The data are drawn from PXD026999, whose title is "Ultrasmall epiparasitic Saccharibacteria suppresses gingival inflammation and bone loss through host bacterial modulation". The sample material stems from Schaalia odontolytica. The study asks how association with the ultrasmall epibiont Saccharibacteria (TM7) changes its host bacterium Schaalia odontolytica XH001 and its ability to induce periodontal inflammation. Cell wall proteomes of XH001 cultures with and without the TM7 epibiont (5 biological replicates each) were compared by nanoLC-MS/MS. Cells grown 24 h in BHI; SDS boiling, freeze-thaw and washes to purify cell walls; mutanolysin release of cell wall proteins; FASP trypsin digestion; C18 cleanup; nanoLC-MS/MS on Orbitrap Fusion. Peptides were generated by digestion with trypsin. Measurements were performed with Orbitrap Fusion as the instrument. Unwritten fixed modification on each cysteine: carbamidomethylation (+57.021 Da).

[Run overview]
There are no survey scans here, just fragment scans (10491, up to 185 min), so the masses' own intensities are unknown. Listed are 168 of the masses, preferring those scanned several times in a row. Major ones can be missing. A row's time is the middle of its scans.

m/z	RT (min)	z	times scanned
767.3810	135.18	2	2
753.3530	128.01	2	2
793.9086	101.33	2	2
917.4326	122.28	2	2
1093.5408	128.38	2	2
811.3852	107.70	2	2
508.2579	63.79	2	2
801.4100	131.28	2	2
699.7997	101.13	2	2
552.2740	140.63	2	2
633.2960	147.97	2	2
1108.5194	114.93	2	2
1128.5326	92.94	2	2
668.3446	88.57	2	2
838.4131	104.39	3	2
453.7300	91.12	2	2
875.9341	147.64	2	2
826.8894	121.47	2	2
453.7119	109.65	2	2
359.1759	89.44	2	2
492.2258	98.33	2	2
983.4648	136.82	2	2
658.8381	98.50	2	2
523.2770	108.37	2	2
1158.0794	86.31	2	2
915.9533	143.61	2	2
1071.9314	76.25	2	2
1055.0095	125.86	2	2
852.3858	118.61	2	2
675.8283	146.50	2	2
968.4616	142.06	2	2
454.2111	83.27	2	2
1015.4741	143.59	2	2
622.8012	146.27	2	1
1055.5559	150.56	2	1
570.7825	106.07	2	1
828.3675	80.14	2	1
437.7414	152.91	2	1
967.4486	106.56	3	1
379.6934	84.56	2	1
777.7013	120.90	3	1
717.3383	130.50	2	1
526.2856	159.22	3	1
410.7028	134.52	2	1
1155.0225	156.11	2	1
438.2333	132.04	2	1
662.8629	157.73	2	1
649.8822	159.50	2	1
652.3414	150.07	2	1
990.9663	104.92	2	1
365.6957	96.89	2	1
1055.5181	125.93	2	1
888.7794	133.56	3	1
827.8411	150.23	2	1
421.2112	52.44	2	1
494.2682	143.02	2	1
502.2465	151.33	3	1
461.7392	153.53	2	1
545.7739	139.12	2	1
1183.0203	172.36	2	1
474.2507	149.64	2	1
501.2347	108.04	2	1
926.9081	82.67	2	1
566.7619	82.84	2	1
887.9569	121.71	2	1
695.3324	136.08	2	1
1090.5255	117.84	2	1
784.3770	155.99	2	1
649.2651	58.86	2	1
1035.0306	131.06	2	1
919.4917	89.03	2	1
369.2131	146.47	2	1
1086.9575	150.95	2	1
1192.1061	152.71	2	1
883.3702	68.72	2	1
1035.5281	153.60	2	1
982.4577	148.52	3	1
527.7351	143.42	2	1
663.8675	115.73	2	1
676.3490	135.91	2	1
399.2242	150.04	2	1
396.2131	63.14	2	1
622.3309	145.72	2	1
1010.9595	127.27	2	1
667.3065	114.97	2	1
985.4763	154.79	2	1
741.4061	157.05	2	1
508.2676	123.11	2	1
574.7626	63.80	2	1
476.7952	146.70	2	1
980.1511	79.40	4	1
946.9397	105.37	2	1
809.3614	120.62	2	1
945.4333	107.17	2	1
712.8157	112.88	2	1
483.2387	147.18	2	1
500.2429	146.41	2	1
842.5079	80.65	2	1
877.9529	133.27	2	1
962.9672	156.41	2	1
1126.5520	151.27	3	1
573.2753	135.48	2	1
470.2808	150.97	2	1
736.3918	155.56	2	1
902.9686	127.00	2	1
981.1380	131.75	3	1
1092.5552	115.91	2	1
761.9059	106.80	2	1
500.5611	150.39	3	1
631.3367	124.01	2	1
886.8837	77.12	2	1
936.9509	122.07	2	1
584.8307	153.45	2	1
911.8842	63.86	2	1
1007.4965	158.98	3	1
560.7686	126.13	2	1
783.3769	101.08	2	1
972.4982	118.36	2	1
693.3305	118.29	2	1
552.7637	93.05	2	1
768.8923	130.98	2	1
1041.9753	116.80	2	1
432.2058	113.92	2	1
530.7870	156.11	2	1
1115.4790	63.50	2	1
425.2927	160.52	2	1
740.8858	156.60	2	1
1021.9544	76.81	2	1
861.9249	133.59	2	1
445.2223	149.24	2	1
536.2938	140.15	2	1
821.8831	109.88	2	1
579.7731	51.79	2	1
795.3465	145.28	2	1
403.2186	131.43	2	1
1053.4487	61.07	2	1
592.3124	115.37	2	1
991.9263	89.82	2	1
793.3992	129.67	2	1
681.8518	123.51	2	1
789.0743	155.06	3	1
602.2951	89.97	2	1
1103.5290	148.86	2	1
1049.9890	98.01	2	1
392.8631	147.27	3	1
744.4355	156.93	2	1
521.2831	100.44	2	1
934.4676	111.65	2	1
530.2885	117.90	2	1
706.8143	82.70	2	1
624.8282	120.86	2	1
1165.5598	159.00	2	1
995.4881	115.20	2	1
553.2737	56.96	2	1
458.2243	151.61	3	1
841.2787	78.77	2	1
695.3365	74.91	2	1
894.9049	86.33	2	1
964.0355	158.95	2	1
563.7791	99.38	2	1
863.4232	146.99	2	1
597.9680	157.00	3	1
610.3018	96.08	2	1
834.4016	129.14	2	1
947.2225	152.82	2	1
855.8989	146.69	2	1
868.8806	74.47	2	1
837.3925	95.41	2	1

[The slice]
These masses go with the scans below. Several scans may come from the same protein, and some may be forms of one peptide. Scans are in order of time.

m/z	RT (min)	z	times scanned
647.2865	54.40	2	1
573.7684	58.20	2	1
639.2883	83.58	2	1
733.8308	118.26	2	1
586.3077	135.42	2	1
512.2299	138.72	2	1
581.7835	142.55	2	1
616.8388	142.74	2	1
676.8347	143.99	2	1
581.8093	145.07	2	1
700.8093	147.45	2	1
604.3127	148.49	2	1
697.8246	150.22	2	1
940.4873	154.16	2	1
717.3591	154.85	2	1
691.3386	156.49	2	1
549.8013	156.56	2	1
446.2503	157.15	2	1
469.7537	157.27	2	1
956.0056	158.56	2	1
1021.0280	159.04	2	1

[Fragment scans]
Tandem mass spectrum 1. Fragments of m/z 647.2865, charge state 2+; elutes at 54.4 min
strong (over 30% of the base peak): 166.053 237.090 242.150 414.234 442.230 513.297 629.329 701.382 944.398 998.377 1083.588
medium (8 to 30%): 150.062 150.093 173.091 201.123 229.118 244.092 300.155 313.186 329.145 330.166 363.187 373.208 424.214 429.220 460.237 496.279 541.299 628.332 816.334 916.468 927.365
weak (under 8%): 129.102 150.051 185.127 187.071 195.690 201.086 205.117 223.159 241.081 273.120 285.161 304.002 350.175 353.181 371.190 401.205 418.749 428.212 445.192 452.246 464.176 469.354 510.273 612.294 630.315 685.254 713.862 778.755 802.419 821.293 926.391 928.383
Top hit: IDTDDQQQLAM[Oxidation] (very strong, 99%)
Peak annotations:
- y1, 166.053
- y2, 237.090
- y3, 350.175
- b2, 229.118
- b3, 330.166
- b4, 445.192
- b7, 816.334
- b8, 944.398
- y2-CH4SO, 173.091
- y4-CH4SO, 414.234
- b8-H2O, 926.391
- b8-NH3, 927.365
- a2, 201.123
- QLA internal, 313.186

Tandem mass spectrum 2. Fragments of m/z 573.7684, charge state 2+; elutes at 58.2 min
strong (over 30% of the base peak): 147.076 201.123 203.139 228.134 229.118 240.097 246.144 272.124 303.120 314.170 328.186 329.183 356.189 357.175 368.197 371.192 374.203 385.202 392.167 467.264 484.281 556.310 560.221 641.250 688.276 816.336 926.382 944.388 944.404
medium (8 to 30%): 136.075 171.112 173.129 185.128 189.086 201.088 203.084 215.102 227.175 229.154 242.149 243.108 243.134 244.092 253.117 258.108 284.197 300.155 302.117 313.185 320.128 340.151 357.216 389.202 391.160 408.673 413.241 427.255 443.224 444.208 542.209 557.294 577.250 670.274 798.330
Compared with scan 1, the neutral mass is about 147.04 Da lighter. Shared peaks include that scan's b2, b7 and b8. Moved by the same mass: scan 1's y3 to 203.139 (y2 here).
Top hit: IDTDDQQQLA (very strong, 99%)
Peak annotations:
- y2, 203.139
- b2, 229.118
- b5, 560.221
- b6, 688.276
- b7, 816.336
- b8, 944.388
- y2-H2O, 185.128
- y3-H2O, 313.185
- y3-NH3, 314.170
- b5-H2O, 542.209
- b6-H2O, 670.274
- b7-H2O, 798.330
- b8-H2O, 926.382
- a2, 201.123

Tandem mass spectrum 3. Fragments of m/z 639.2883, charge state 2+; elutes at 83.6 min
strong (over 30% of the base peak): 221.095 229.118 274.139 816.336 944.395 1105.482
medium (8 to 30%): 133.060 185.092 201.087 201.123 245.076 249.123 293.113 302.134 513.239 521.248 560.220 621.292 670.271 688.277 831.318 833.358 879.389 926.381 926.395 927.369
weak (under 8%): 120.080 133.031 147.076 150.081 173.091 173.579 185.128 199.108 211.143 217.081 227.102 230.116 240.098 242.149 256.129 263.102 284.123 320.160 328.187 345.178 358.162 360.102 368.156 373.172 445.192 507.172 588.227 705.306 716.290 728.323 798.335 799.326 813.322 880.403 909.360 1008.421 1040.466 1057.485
Compared with scan 1, this peptide measures about 16.00 Da lighter. Recurring here: scan 1's b2, b4, b7 and b8. Moved by the same mass: scan 1's y2 to 221.095.
Top hit: IDTDDQQQLAM (very strong, 99%)
Peak annotations:
- y2, 221.095
- b2, 229.118
- b4, 445.192
- b5, 560.220
- b6, 688.277
- b7, 816.336
- b8, 944.395
- b9, 1057.485
- b6-H2O, 670.271
- b8-H2O, 926.381
- b8-NH3, 927.369
- a2, 201.123
- LA internal, 185.128
- DT internal, 217.081
- QL internal, 242.149

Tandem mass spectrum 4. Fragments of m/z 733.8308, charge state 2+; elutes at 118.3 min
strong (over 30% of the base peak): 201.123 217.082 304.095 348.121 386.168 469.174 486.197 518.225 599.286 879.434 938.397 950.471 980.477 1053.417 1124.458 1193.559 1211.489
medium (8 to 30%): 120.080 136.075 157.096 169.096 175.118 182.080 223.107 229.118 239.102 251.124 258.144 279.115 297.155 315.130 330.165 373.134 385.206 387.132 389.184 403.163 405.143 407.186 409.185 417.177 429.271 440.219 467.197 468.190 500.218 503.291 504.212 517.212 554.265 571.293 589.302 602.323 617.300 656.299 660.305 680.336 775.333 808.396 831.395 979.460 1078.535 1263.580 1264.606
Top hit: VGVSADYDQQNDR (very strong, 99%)
Peak annotations:
- y1, 175.118
- y5, 660.305
- y6, 775.333
- y7, 938.397
- y8, 1053.417
- y9, 1124.458
- y10, 1211.489
- b2, 157.096
- VSA internal, 258.144
- DQQN internal, 486.197
- imm Y, 136.075

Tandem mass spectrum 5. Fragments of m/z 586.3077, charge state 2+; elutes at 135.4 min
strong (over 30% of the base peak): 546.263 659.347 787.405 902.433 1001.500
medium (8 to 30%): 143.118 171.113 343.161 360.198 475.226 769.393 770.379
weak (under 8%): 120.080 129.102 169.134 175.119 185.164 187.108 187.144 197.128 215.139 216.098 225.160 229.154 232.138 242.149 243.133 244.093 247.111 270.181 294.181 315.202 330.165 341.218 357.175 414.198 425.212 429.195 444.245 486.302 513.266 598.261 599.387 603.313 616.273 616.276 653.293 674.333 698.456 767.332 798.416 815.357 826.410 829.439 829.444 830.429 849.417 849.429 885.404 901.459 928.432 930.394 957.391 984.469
Top hit: AVVDQLADQGR (very strong, 99%)
Peak annotations:
- y1, 175.119
- y2, 232.138
- y3, 360.198
- y4, 475.226
- y5, 546.263
- y6, 659.347
- y7, 787.405
- y8, 902.433
- y9, 1001.500
- b2, 171.113
- b3, 270.181
- b5, 513.266
- y7-H2O, 769.393
- y7-NH3, 770.379
- y8-NH3, 885.404
- y9-NH3, 984.469
- a2, 143.118
- DQ-CO internal, 216.098
- QL internal, 242.149
- DQ internal, 244.093
- VDQ internal, 343.161
- DQL internal, 357.175

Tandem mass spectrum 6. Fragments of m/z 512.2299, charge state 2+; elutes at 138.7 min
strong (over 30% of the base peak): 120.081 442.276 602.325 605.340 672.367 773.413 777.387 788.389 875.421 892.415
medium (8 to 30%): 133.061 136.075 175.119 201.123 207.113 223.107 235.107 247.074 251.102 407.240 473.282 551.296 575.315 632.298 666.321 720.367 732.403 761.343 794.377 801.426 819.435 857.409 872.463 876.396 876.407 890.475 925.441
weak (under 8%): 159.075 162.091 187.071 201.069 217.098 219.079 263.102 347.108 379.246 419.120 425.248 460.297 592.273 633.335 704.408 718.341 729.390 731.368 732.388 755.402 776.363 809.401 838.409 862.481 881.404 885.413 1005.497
Top hit: MDGDYPAVR (very strong, 99%)
Peak annotations:
- y1, 175.119
- y4, 442.276
- y5, 605.340
- y6, 720.367
- y7, 777.387
- y8, 892.415
- b2, 247.074
- b4, 419.120
- y4-NH3, 425.248
- a2, 219.079
- imm Y, 136.075

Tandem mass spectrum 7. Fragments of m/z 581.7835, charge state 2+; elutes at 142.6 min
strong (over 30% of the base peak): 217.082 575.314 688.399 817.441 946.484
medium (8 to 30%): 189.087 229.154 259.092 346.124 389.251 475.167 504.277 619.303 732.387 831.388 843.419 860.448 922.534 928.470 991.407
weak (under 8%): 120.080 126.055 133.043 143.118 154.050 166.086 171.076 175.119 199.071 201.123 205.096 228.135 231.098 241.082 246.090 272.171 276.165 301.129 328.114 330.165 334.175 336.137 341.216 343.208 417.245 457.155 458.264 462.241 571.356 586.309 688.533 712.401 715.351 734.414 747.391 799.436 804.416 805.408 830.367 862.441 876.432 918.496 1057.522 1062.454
Top hit: SEEEIADLTR (very strong, 99%)
Peak annotations:
- y1, 175.119
- y2, 276.165
- y3, 389.251
- y4, 504.277
- y5, 575.314
- y6, 688.399
- y7, 817.441
- y8, 946.484
- b2, 217.082
- b3, 346.124
- b4, 475.167
- y7-H2O, 799.436
- y8-H2O, 928.470
- y9-H2O, 1057.522
- b2-H2O, 199.071
- b3-H2O, 328.114
- b4-H2O, 457.155
- a2, 189.087
- EE-CO internal, 231.098
- EE-H2O internal, 241.082
- EE internal, 259.092
- DLT internal, 330.165

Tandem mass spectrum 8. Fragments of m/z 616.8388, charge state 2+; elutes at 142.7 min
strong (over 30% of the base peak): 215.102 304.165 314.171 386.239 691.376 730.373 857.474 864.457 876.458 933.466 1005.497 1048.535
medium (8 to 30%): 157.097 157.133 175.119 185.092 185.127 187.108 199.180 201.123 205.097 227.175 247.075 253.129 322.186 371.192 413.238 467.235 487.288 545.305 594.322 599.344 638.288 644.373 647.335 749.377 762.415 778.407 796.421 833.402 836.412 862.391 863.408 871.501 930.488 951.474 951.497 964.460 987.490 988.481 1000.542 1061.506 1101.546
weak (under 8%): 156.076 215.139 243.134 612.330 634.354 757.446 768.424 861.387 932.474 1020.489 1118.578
Top hit: ILENAGFTPAAK via the M+1 peak (very strong, 99%)
Peak annotations:
- y4, 386.239
- y5, 487.288
- y6, 634.354
- y7, 691.376
- y8, 762.415
- y9, 876.458
- y10, 1005.497
- y11, 1118.578
- b2, 227.175
- y2-NH3, 201.123
- y10-H2O, 987.490
- y10-NH3, 988.481
- y11-NH3, 1101.546
- a2, 199.180

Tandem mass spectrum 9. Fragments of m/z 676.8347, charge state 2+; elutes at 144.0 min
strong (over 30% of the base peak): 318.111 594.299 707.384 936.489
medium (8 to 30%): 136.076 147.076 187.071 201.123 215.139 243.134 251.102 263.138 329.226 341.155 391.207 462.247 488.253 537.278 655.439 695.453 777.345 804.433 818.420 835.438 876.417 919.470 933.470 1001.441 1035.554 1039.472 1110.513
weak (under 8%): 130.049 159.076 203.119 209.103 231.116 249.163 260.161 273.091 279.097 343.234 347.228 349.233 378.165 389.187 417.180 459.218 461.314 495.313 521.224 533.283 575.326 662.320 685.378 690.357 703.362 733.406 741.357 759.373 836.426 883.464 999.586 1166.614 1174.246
Top hit: GEMVTQLGPVHAN (very strong, 99%)
Peak annotations:
- y3, 341.155
- y5, 537.278
- y6, 594.299
- y7, 707.384
- y8, 835.438
- y9, 936.489
- y10, 1035.554
- b2, 187.071
- b3, 318.111
- b4, 417.180
- b7, 759.373
- y7-NH3, 690.357
- y8-NH3, 818.420
- y9-NH3, 919.470
- b7-H2O, 741.357
- a2, 159.076
- a4, 389.187
- VT internal, 201.123
- MV-CO internal, 203.119
- HA internal, 209.103
- MV internal, 231.116
- GPVH internal, 391.207

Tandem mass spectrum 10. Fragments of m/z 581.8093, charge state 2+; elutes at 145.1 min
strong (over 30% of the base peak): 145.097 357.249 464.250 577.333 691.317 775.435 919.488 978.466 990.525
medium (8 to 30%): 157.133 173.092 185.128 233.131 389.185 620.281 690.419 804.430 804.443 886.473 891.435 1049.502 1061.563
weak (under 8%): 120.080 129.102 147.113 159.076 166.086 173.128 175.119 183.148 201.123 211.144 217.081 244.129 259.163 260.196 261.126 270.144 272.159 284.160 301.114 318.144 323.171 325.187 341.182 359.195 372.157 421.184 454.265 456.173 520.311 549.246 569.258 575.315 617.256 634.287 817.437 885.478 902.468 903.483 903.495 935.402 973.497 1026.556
Top hit: TAADNIGYPLK (very strong, 99%)
Peak annotations:
- y1, 147.113
- y2, 260.196
- y3, 357.249
- y4, 520.311
- y5, 577.333
- y6, 690.419
- y8, 919.488
- y9, 990.525
- y10, 1061.563
- b2, 173.092
- b3, 244.129
- y1-H2O, 129.102
- y8-NH3, 902.468
- y9-NH3, 973.497
- b5-NH3, 456.173
- b6-NH3, 569.258
- a2, 145.097
- PL-CO internal, 183.148
- PL internal, 211.144
- ADN internal, 301.114
- GYP internal, 318.144

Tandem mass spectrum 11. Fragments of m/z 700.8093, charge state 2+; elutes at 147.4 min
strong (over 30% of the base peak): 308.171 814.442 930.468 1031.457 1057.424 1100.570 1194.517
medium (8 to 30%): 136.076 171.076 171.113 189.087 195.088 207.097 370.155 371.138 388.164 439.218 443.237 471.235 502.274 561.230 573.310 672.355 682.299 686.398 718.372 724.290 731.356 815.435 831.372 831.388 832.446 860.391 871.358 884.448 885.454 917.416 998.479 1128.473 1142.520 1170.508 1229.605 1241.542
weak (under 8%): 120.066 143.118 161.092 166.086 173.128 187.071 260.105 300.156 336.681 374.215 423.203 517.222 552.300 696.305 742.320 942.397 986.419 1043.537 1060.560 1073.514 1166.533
Top hit: GHLYPYEGNYST (very strong, 99%)
Peak annotations:
- y1, 120.066
- y2, 207.097
- b2, 195.088
- b3, 308.171
- b4, 471.235
- b6, 731.356
- b7, 860.391
- b8, 917.416
- b9, 1031.457
- b10, 1194.517
- y2-H2O, 189.087
- a4, 443.237
- a10, 1166.533
- PYEGN internal, 561.230
- PYEGNY internal, 724.290
- imm Y, 136.076

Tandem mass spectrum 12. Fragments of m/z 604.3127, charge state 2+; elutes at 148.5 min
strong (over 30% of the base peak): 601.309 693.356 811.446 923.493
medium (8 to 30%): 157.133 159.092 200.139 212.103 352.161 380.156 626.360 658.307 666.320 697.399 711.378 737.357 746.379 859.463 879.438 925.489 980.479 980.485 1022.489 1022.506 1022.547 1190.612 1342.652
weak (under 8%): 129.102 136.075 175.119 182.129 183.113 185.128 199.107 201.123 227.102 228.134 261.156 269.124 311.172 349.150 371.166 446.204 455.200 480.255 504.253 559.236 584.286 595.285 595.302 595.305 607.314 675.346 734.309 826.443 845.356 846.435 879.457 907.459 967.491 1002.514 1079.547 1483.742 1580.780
Top hit: GAGPNPLPGWNK (strong, 95%)
Peak annotations:
- y2, 261.156
- y4, 504.253
- y5, 601.309
- y7, 811.446
- y8, 925.489
- y9, 1022.547
- y10, 1079.547
- b7, 607.314
- y1-H2O, 129.102
- y5-NH3, 584.286
- b5-NH3, 380.156
- p-H2O^2, 595.305
- GPN internal, 269.124
- PGWN internal, 455.200
- imm W, 159.092

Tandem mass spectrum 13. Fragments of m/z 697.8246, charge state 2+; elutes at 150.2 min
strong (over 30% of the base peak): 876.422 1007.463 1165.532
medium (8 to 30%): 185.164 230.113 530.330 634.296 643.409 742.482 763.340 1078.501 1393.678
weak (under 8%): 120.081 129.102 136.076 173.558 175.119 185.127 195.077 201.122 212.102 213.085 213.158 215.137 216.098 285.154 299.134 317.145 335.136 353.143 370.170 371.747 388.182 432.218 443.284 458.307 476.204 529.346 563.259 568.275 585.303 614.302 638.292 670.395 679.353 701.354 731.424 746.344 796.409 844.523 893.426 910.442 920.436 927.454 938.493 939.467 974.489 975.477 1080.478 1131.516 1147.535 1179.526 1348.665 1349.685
Top hit: TQSAMLEAMQER (very strong, 99%)
Peak annotations:
- y1, 175.119
- y3, 432.218
- y4, 563.259
- y5, 634.296
- y6, 763.340
- y7, 876.422
- y8, 1007.463
- y9, 1078.501
- y10, 1165.532
- b2, 230.113
- b3, 317.145
- b4, 388.182
- y11-H2O^2, 638.292
- b2-H2O, 212.102
- b2-NH3, 213.085
- b3-H2O, 299.134
- b4-H2O, 370.170
- QS internal, 216.098

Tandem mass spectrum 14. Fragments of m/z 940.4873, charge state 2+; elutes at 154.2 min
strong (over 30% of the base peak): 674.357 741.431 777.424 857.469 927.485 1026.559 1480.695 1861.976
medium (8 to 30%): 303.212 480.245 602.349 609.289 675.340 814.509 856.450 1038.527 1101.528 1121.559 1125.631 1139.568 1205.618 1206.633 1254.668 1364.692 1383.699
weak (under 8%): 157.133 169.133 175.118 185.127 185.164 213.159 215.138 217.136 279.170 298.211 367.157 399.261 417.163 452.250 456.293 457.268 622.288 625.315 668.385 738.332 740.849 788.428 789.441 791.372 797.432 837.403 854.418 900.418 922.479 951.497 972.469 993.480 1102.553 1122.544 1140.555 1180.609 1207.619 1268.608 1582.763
Top hit: QTGPLEEVVADPSTPLAR (strong, 90%)
Peak annotations:
- y1, 175.118
- y4, 456.293
- y7, 741.431
- y8, 856.450
- y9, 927.485
- y10, 1026.559
- y11, 1125.631
- y12, 1254.668
- y13, 1383.699
- y15^2, 797.432
- b8, 854.418
- b11, 1139.568
- y15-H2O^2, 788.428
- b4-NH3, 367.157
- b5-NH3, 480.245
- b6-NH3, 609.289
- b7-NH3, 738.332
- b8-NH3, 837.403
- b11-H2O, 1121.559
- b11-NH3, 1122.544

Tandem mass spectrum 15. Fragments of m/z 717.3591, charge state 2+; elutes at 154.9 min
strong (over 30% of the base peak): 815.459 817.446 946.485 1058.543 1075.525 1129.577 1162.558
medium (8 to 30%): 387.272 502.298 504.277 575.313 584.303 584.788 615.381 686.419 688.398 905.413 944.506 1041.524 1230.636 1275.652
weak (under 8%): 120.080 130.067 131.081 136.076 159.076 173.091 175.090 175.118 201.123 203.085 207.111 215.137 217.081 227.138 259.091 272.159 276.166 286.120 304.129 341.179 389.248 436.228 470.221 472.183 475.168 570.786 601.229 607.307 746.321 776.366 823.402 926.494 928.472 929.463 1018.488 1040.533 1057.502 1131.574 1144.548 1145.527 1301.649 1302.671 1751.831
Relative to scan 7, this peptide measures about 271.15 Da heavier. The peaks in common include scan 7's y1, y2, y3, y4, y5, y6, y7 and y8. Shifted by that mass: scan 7's b4 to 746.321 (b7 here).
Top hit: SALSEEEIADLTR (very strong, 99%)
Peak annotations:
- y1, 175.118
- y2, 276.166
- y3, 389.248
- y4, 504.277
- y5, 575.313
- y6, 688.398
- y7, 817.446
- y8, 946.485
- y9, 1075.525
- y10, 1162.558
- y11, 1275.652
- b2, 159.076
- b3, 272.159
- b7, 746.321
- y8-H2O, 928.472
- y8-NH3, 929.463
- y10-H2O, 1144.548
- y10-NH3, 1145.527
- b4-H2O, 341.179
- b5-H2O, 470.221
- a2, 131.081
- LS internal, 201.123
- LT internal, 215.137
- SE internal, 217.081
- EE internal, 259.091
- SEEE internal, 475.168

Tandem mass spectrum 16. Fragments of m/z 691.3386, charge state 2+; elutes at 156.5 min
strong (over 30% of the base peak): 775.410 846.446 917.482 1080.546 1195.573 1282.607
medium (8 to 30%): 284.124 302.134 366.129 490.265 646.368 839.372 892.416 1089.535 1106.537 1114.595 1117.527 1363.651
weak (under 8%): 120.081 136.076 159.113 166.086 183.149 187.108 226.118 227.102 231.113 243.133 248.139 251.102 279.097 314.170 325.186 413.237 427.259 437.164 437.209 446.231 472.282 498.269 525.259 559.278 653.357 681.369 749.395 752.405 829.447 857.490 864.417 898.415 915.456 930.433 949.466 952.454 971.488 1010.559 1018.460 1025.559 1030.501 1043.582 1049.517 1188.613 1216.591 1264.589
Top hit: QFGPIFEEASEK (weak, 50%)
Peak annotations:
- y7, 839.372
- y8, 952.454
- y9, 1049.517
- y9^2, 525.259
- y10, 1106.537
- b8-H2O, 930.433
- a2, 248.139
- imm F, 120.081

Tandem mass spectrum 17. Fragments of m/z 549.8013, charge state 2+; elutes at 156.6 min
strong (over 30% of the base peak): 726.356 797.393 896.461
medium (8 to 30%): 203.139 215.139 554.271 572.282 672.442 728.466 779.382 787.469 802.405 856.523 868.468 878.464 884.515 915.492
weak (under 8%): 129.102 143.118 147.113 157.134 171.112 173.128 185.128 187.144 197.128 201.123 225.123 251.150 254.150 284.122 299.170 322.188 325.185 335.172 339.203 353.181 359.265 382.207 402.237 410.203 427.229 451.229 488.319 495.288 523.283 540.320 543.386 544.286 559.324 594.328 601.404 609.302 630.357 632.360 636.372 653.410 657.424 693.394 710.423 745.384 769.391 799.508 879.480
Top hit: HLASYPGAVIA (very strong, 99%)
Peak annotations:
- y2, 203.139
- b2, 251.150
- b3, 322.188
- b5, 572.282
- b6^2, 335.172
- b7, 726.356
- b8, 797.393
- b9, 896.461
- y2-H2O, 185.128
- b5-H2O, 554.271
- b8-H2O, 779.382
- a5, 544.286
- a9, 868.468
- AV-CO internal, 143.118
- AV internal, 171.112
- PGAV internal, 325.185

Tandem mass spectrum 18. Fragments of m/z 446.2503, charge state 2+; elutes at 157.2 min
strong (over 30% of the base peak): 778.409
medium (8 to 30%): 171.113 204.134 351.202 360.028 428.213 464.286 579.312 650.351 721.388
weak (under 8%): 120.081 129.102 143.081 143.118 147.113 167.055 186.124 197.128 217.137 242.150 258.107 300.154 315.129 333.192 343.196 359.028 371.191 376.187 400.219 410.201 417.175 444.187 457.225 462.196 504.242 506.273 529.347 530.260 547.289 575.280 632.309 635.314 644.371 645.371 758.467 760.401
Top hit: LGAADIFGK (very strong, 99%)
Peak annotations:
- y1, 147.113
- y2, 204.134
- y3, 351.202
- y4, 464.286
- y5, 579.312
- y6, 650.351
- y7, 721.388
- y8, 778.409
- b2, 171.113
- b3, 242.150
- b5, 428.213
- y1-H2O, 129.102
- y2-H2O, 186.124
- y3-H2O, 333.192
- y8-H2O, 760.401
- b5-H2O, 410.201
- a2, 143.118
- a5, 400.219
- AA internal, 143.081
- AAD internal, 258.107
- ADI internal, 300.154
- GAAD internal, 315.129
- AADI internal, 371.191
- DIF internal, 376.187
- imm F, 120.081

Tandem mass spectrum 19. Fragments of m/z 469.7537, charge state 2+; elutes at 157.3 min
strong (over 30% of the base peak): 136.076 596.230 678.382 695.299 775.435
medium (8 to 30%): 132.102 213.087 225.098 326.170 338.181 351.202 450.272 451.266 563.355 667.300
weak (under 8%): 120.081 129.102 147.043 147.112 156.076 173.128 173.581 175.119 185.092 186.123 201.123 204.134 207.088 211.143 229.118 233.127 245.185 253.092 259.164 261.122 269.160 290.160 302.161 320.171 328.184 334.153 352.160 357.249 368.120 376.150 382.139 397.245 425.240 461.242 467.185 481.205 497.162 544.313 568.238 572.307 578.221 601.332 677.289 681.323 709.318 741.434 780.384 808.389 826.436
Top hit: YPDIVFGK (very strong, 99%)
Peak annotations:
- y1, 147.112
- y2, 204.134
- y3, 351.202
- y4, 450.272
- y5, 563.355
- y6, 678.382
- y7, 775.435
- b2, 261.122
- b3, 376.150
- y1-H2O, 129.102
- y2-H2O, 186.123
- a2, 233.127
- p-NH3^2, 461.242
- PD-CO internal, 185.092
- DI-CO internal, 201.123
- PD internal, 213.087
- DI internal, 229.118
- PDI internal, 326.170
- DIV internal, 328.184
- PDIV internal, 425.240
- PDIVF internal, 572.307
- imm F, 120.081
- imm Y, 136.076

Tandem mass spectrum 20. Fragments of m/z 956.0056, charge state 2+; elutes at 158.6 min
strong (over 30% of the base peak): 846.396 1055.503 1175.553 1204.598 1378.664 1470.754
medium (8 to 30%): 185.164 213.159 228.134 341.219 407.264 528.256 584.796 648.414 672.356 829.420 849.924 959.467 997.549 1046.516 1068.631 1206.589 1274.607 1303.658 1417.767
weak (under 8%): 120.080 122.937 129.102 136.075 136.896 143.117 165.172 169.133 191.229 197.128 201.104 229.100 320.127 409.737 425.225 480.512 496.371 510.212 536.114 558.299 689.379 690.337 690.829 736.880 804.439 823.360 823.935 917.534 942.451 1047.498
Top hit: LVPMPVVESLPTESAEGR (strong, 90%)
Peak annotations:
- y8, 846.396
- y9, 959.467
- y10, 1046.516
- y11, 1175.553
- y12, 1274.607
- y14, 1470.754
- y16^2, 849.924
- b2, 213.159
- y9-NH3, 942.451
- a2, 185.164
- VPMP internal, 425.225

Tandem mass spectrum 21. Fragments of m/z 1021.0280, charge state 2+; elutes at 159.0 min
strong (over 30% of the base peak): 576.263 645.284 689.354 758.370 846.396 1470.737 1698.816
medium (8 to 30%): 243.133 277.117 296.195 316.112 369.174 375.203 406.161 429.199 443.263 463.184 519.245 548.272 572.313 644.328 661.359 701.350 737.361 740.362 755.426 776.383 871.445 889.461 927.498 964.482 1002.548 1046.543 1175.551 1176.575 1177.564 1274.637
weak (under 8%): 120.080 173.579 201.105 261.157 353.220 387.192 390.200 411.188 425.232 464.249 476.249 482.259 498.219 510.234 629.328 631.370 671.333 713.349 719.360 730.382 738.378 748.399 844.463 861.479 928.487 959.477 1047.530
Top hit: ELVPMPVVESLPTESAEGR via the M+1 peak (strong, 90%)
Peak annotations:
- y5, 519.245
- y8, 846.396
- y9, 959.477
- y11, 1175.551
- y12, 1274.637
- y14, 1470.737
- y16, 1698.816
- b2, 243.133
- b7-H2O, 748.399
- PVV internal, 296.195

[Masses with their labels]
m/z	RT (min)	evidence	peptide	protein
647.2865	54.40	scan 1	IDTDDQQQLAM[Oxidation]	Thioredoxin (A0A0V8RYJ7)
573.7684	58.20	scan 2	IDTDDQQQLA	Thioredoxin (A0A0V8RYJ7)
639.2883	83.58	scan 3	IDTDDQQQLAM	Thioredoxin (A0A0V8RYJ7)
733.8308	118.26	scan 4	VGVSADYDQQNDR	Osmotically inducible protein OsmC (A0A0V8RQ94)
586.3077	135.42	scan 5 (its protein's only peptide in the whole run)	AVVDQLADQGR	Mannose-1-phosphate guanylyltransferase (A0A0V8RRZ1) (rests on one peptide)
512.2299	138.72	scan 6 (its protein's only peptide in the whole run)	MDGDYPAVR	Beta sliding clamp (A0A857A6N0) (rests on one peptide)
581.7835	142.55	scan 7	SEEEIADLTR	Osmotically inducible protein OsmC (A0A0V8RQ94)
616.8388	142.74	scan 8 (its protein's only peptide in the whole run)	ILENAGFTPAAK via the M+1 peak	Molybdate-binding protein (A0A0V8RZF6) (rests on one peptide)
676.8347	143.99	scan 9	GEMVTQLGPVHAN	AAA family ATPase (A0A0V8S0I2)
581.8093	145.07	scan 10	TAADNIGYPLK	ABC transporter (A0A0V8RZI1)
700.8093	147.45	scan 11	GHLYPYEGNYST	ettA
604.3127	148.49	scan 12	GAGPNPLPGWNK	AAA family ATPase (A0A0V8S0I2)
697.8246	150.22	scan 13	TQSAMLEAMQER	AAA family ATPase (A0A0V8S0I2)
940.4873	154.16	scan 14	QTGPLEEVVADPSTPLAR	ABC transporter (A0A0V8RZI1)
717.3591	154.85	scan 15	SALSEEEIADLTR	Osmotically inducible protein OsmC (A0A0V8RQ94)
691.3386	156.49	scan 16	QFGPIFEEASEK (uncertain)	Thioredoxin (A0A0V8RYJ7), if the peptide is right
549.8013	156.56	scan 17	HLASYPGAVIA	ettA
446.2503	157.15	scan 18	LGAADIFGK	ettA
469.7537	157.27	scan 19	YPDIVFGK	Thioredoxin (A0A0V8RYJ7)
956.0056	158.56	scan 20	LVPMPVVESLPTESAEGR	ABC transporter (A0A0V8RZI1)
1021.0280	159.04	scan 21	ELVPMPVVESLPTESAEGR via the M+1 peak	ABC transporter (A0A0V8RZI1)

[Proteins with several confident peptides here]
- Scans 1, 2, 3 and 19: 3 peptides of Thioredoxin (APY09_01885, A0A0V8RYJ7). These scans cover residues 47-65 of its 121 residues. Scan 16 may belong here too.
- Scans 4, 7 and 15: 3 peptides of Osmotically inducible protein OsmC (APY09_09940, A0A0V8RQ94). These scans cover residues 71-83 and 96-108 of its 141 residues.
- Scans 9, 12 and 13: 3 peptides of AAA family ATPase (APY09_01700, A0A0V8S0I2). These scans cover residues 79-91, 105-116 and 225-236 of its 310 residues.
- Scans 10, 14, 20 and 21: 4 peptides of ABC transporter (APY09_03575, A0A0V8RZI1). These scans cover residues 99-109 and 222-258 of its 340 residues.
- Scans 11, 17 and 18: 3 peptides of Energy-dependent translational throttle protein EttA (ettA, A0A0V8RSY7). These scans cover residues 91-99, 203-213 and 234-245 of its 560 residues.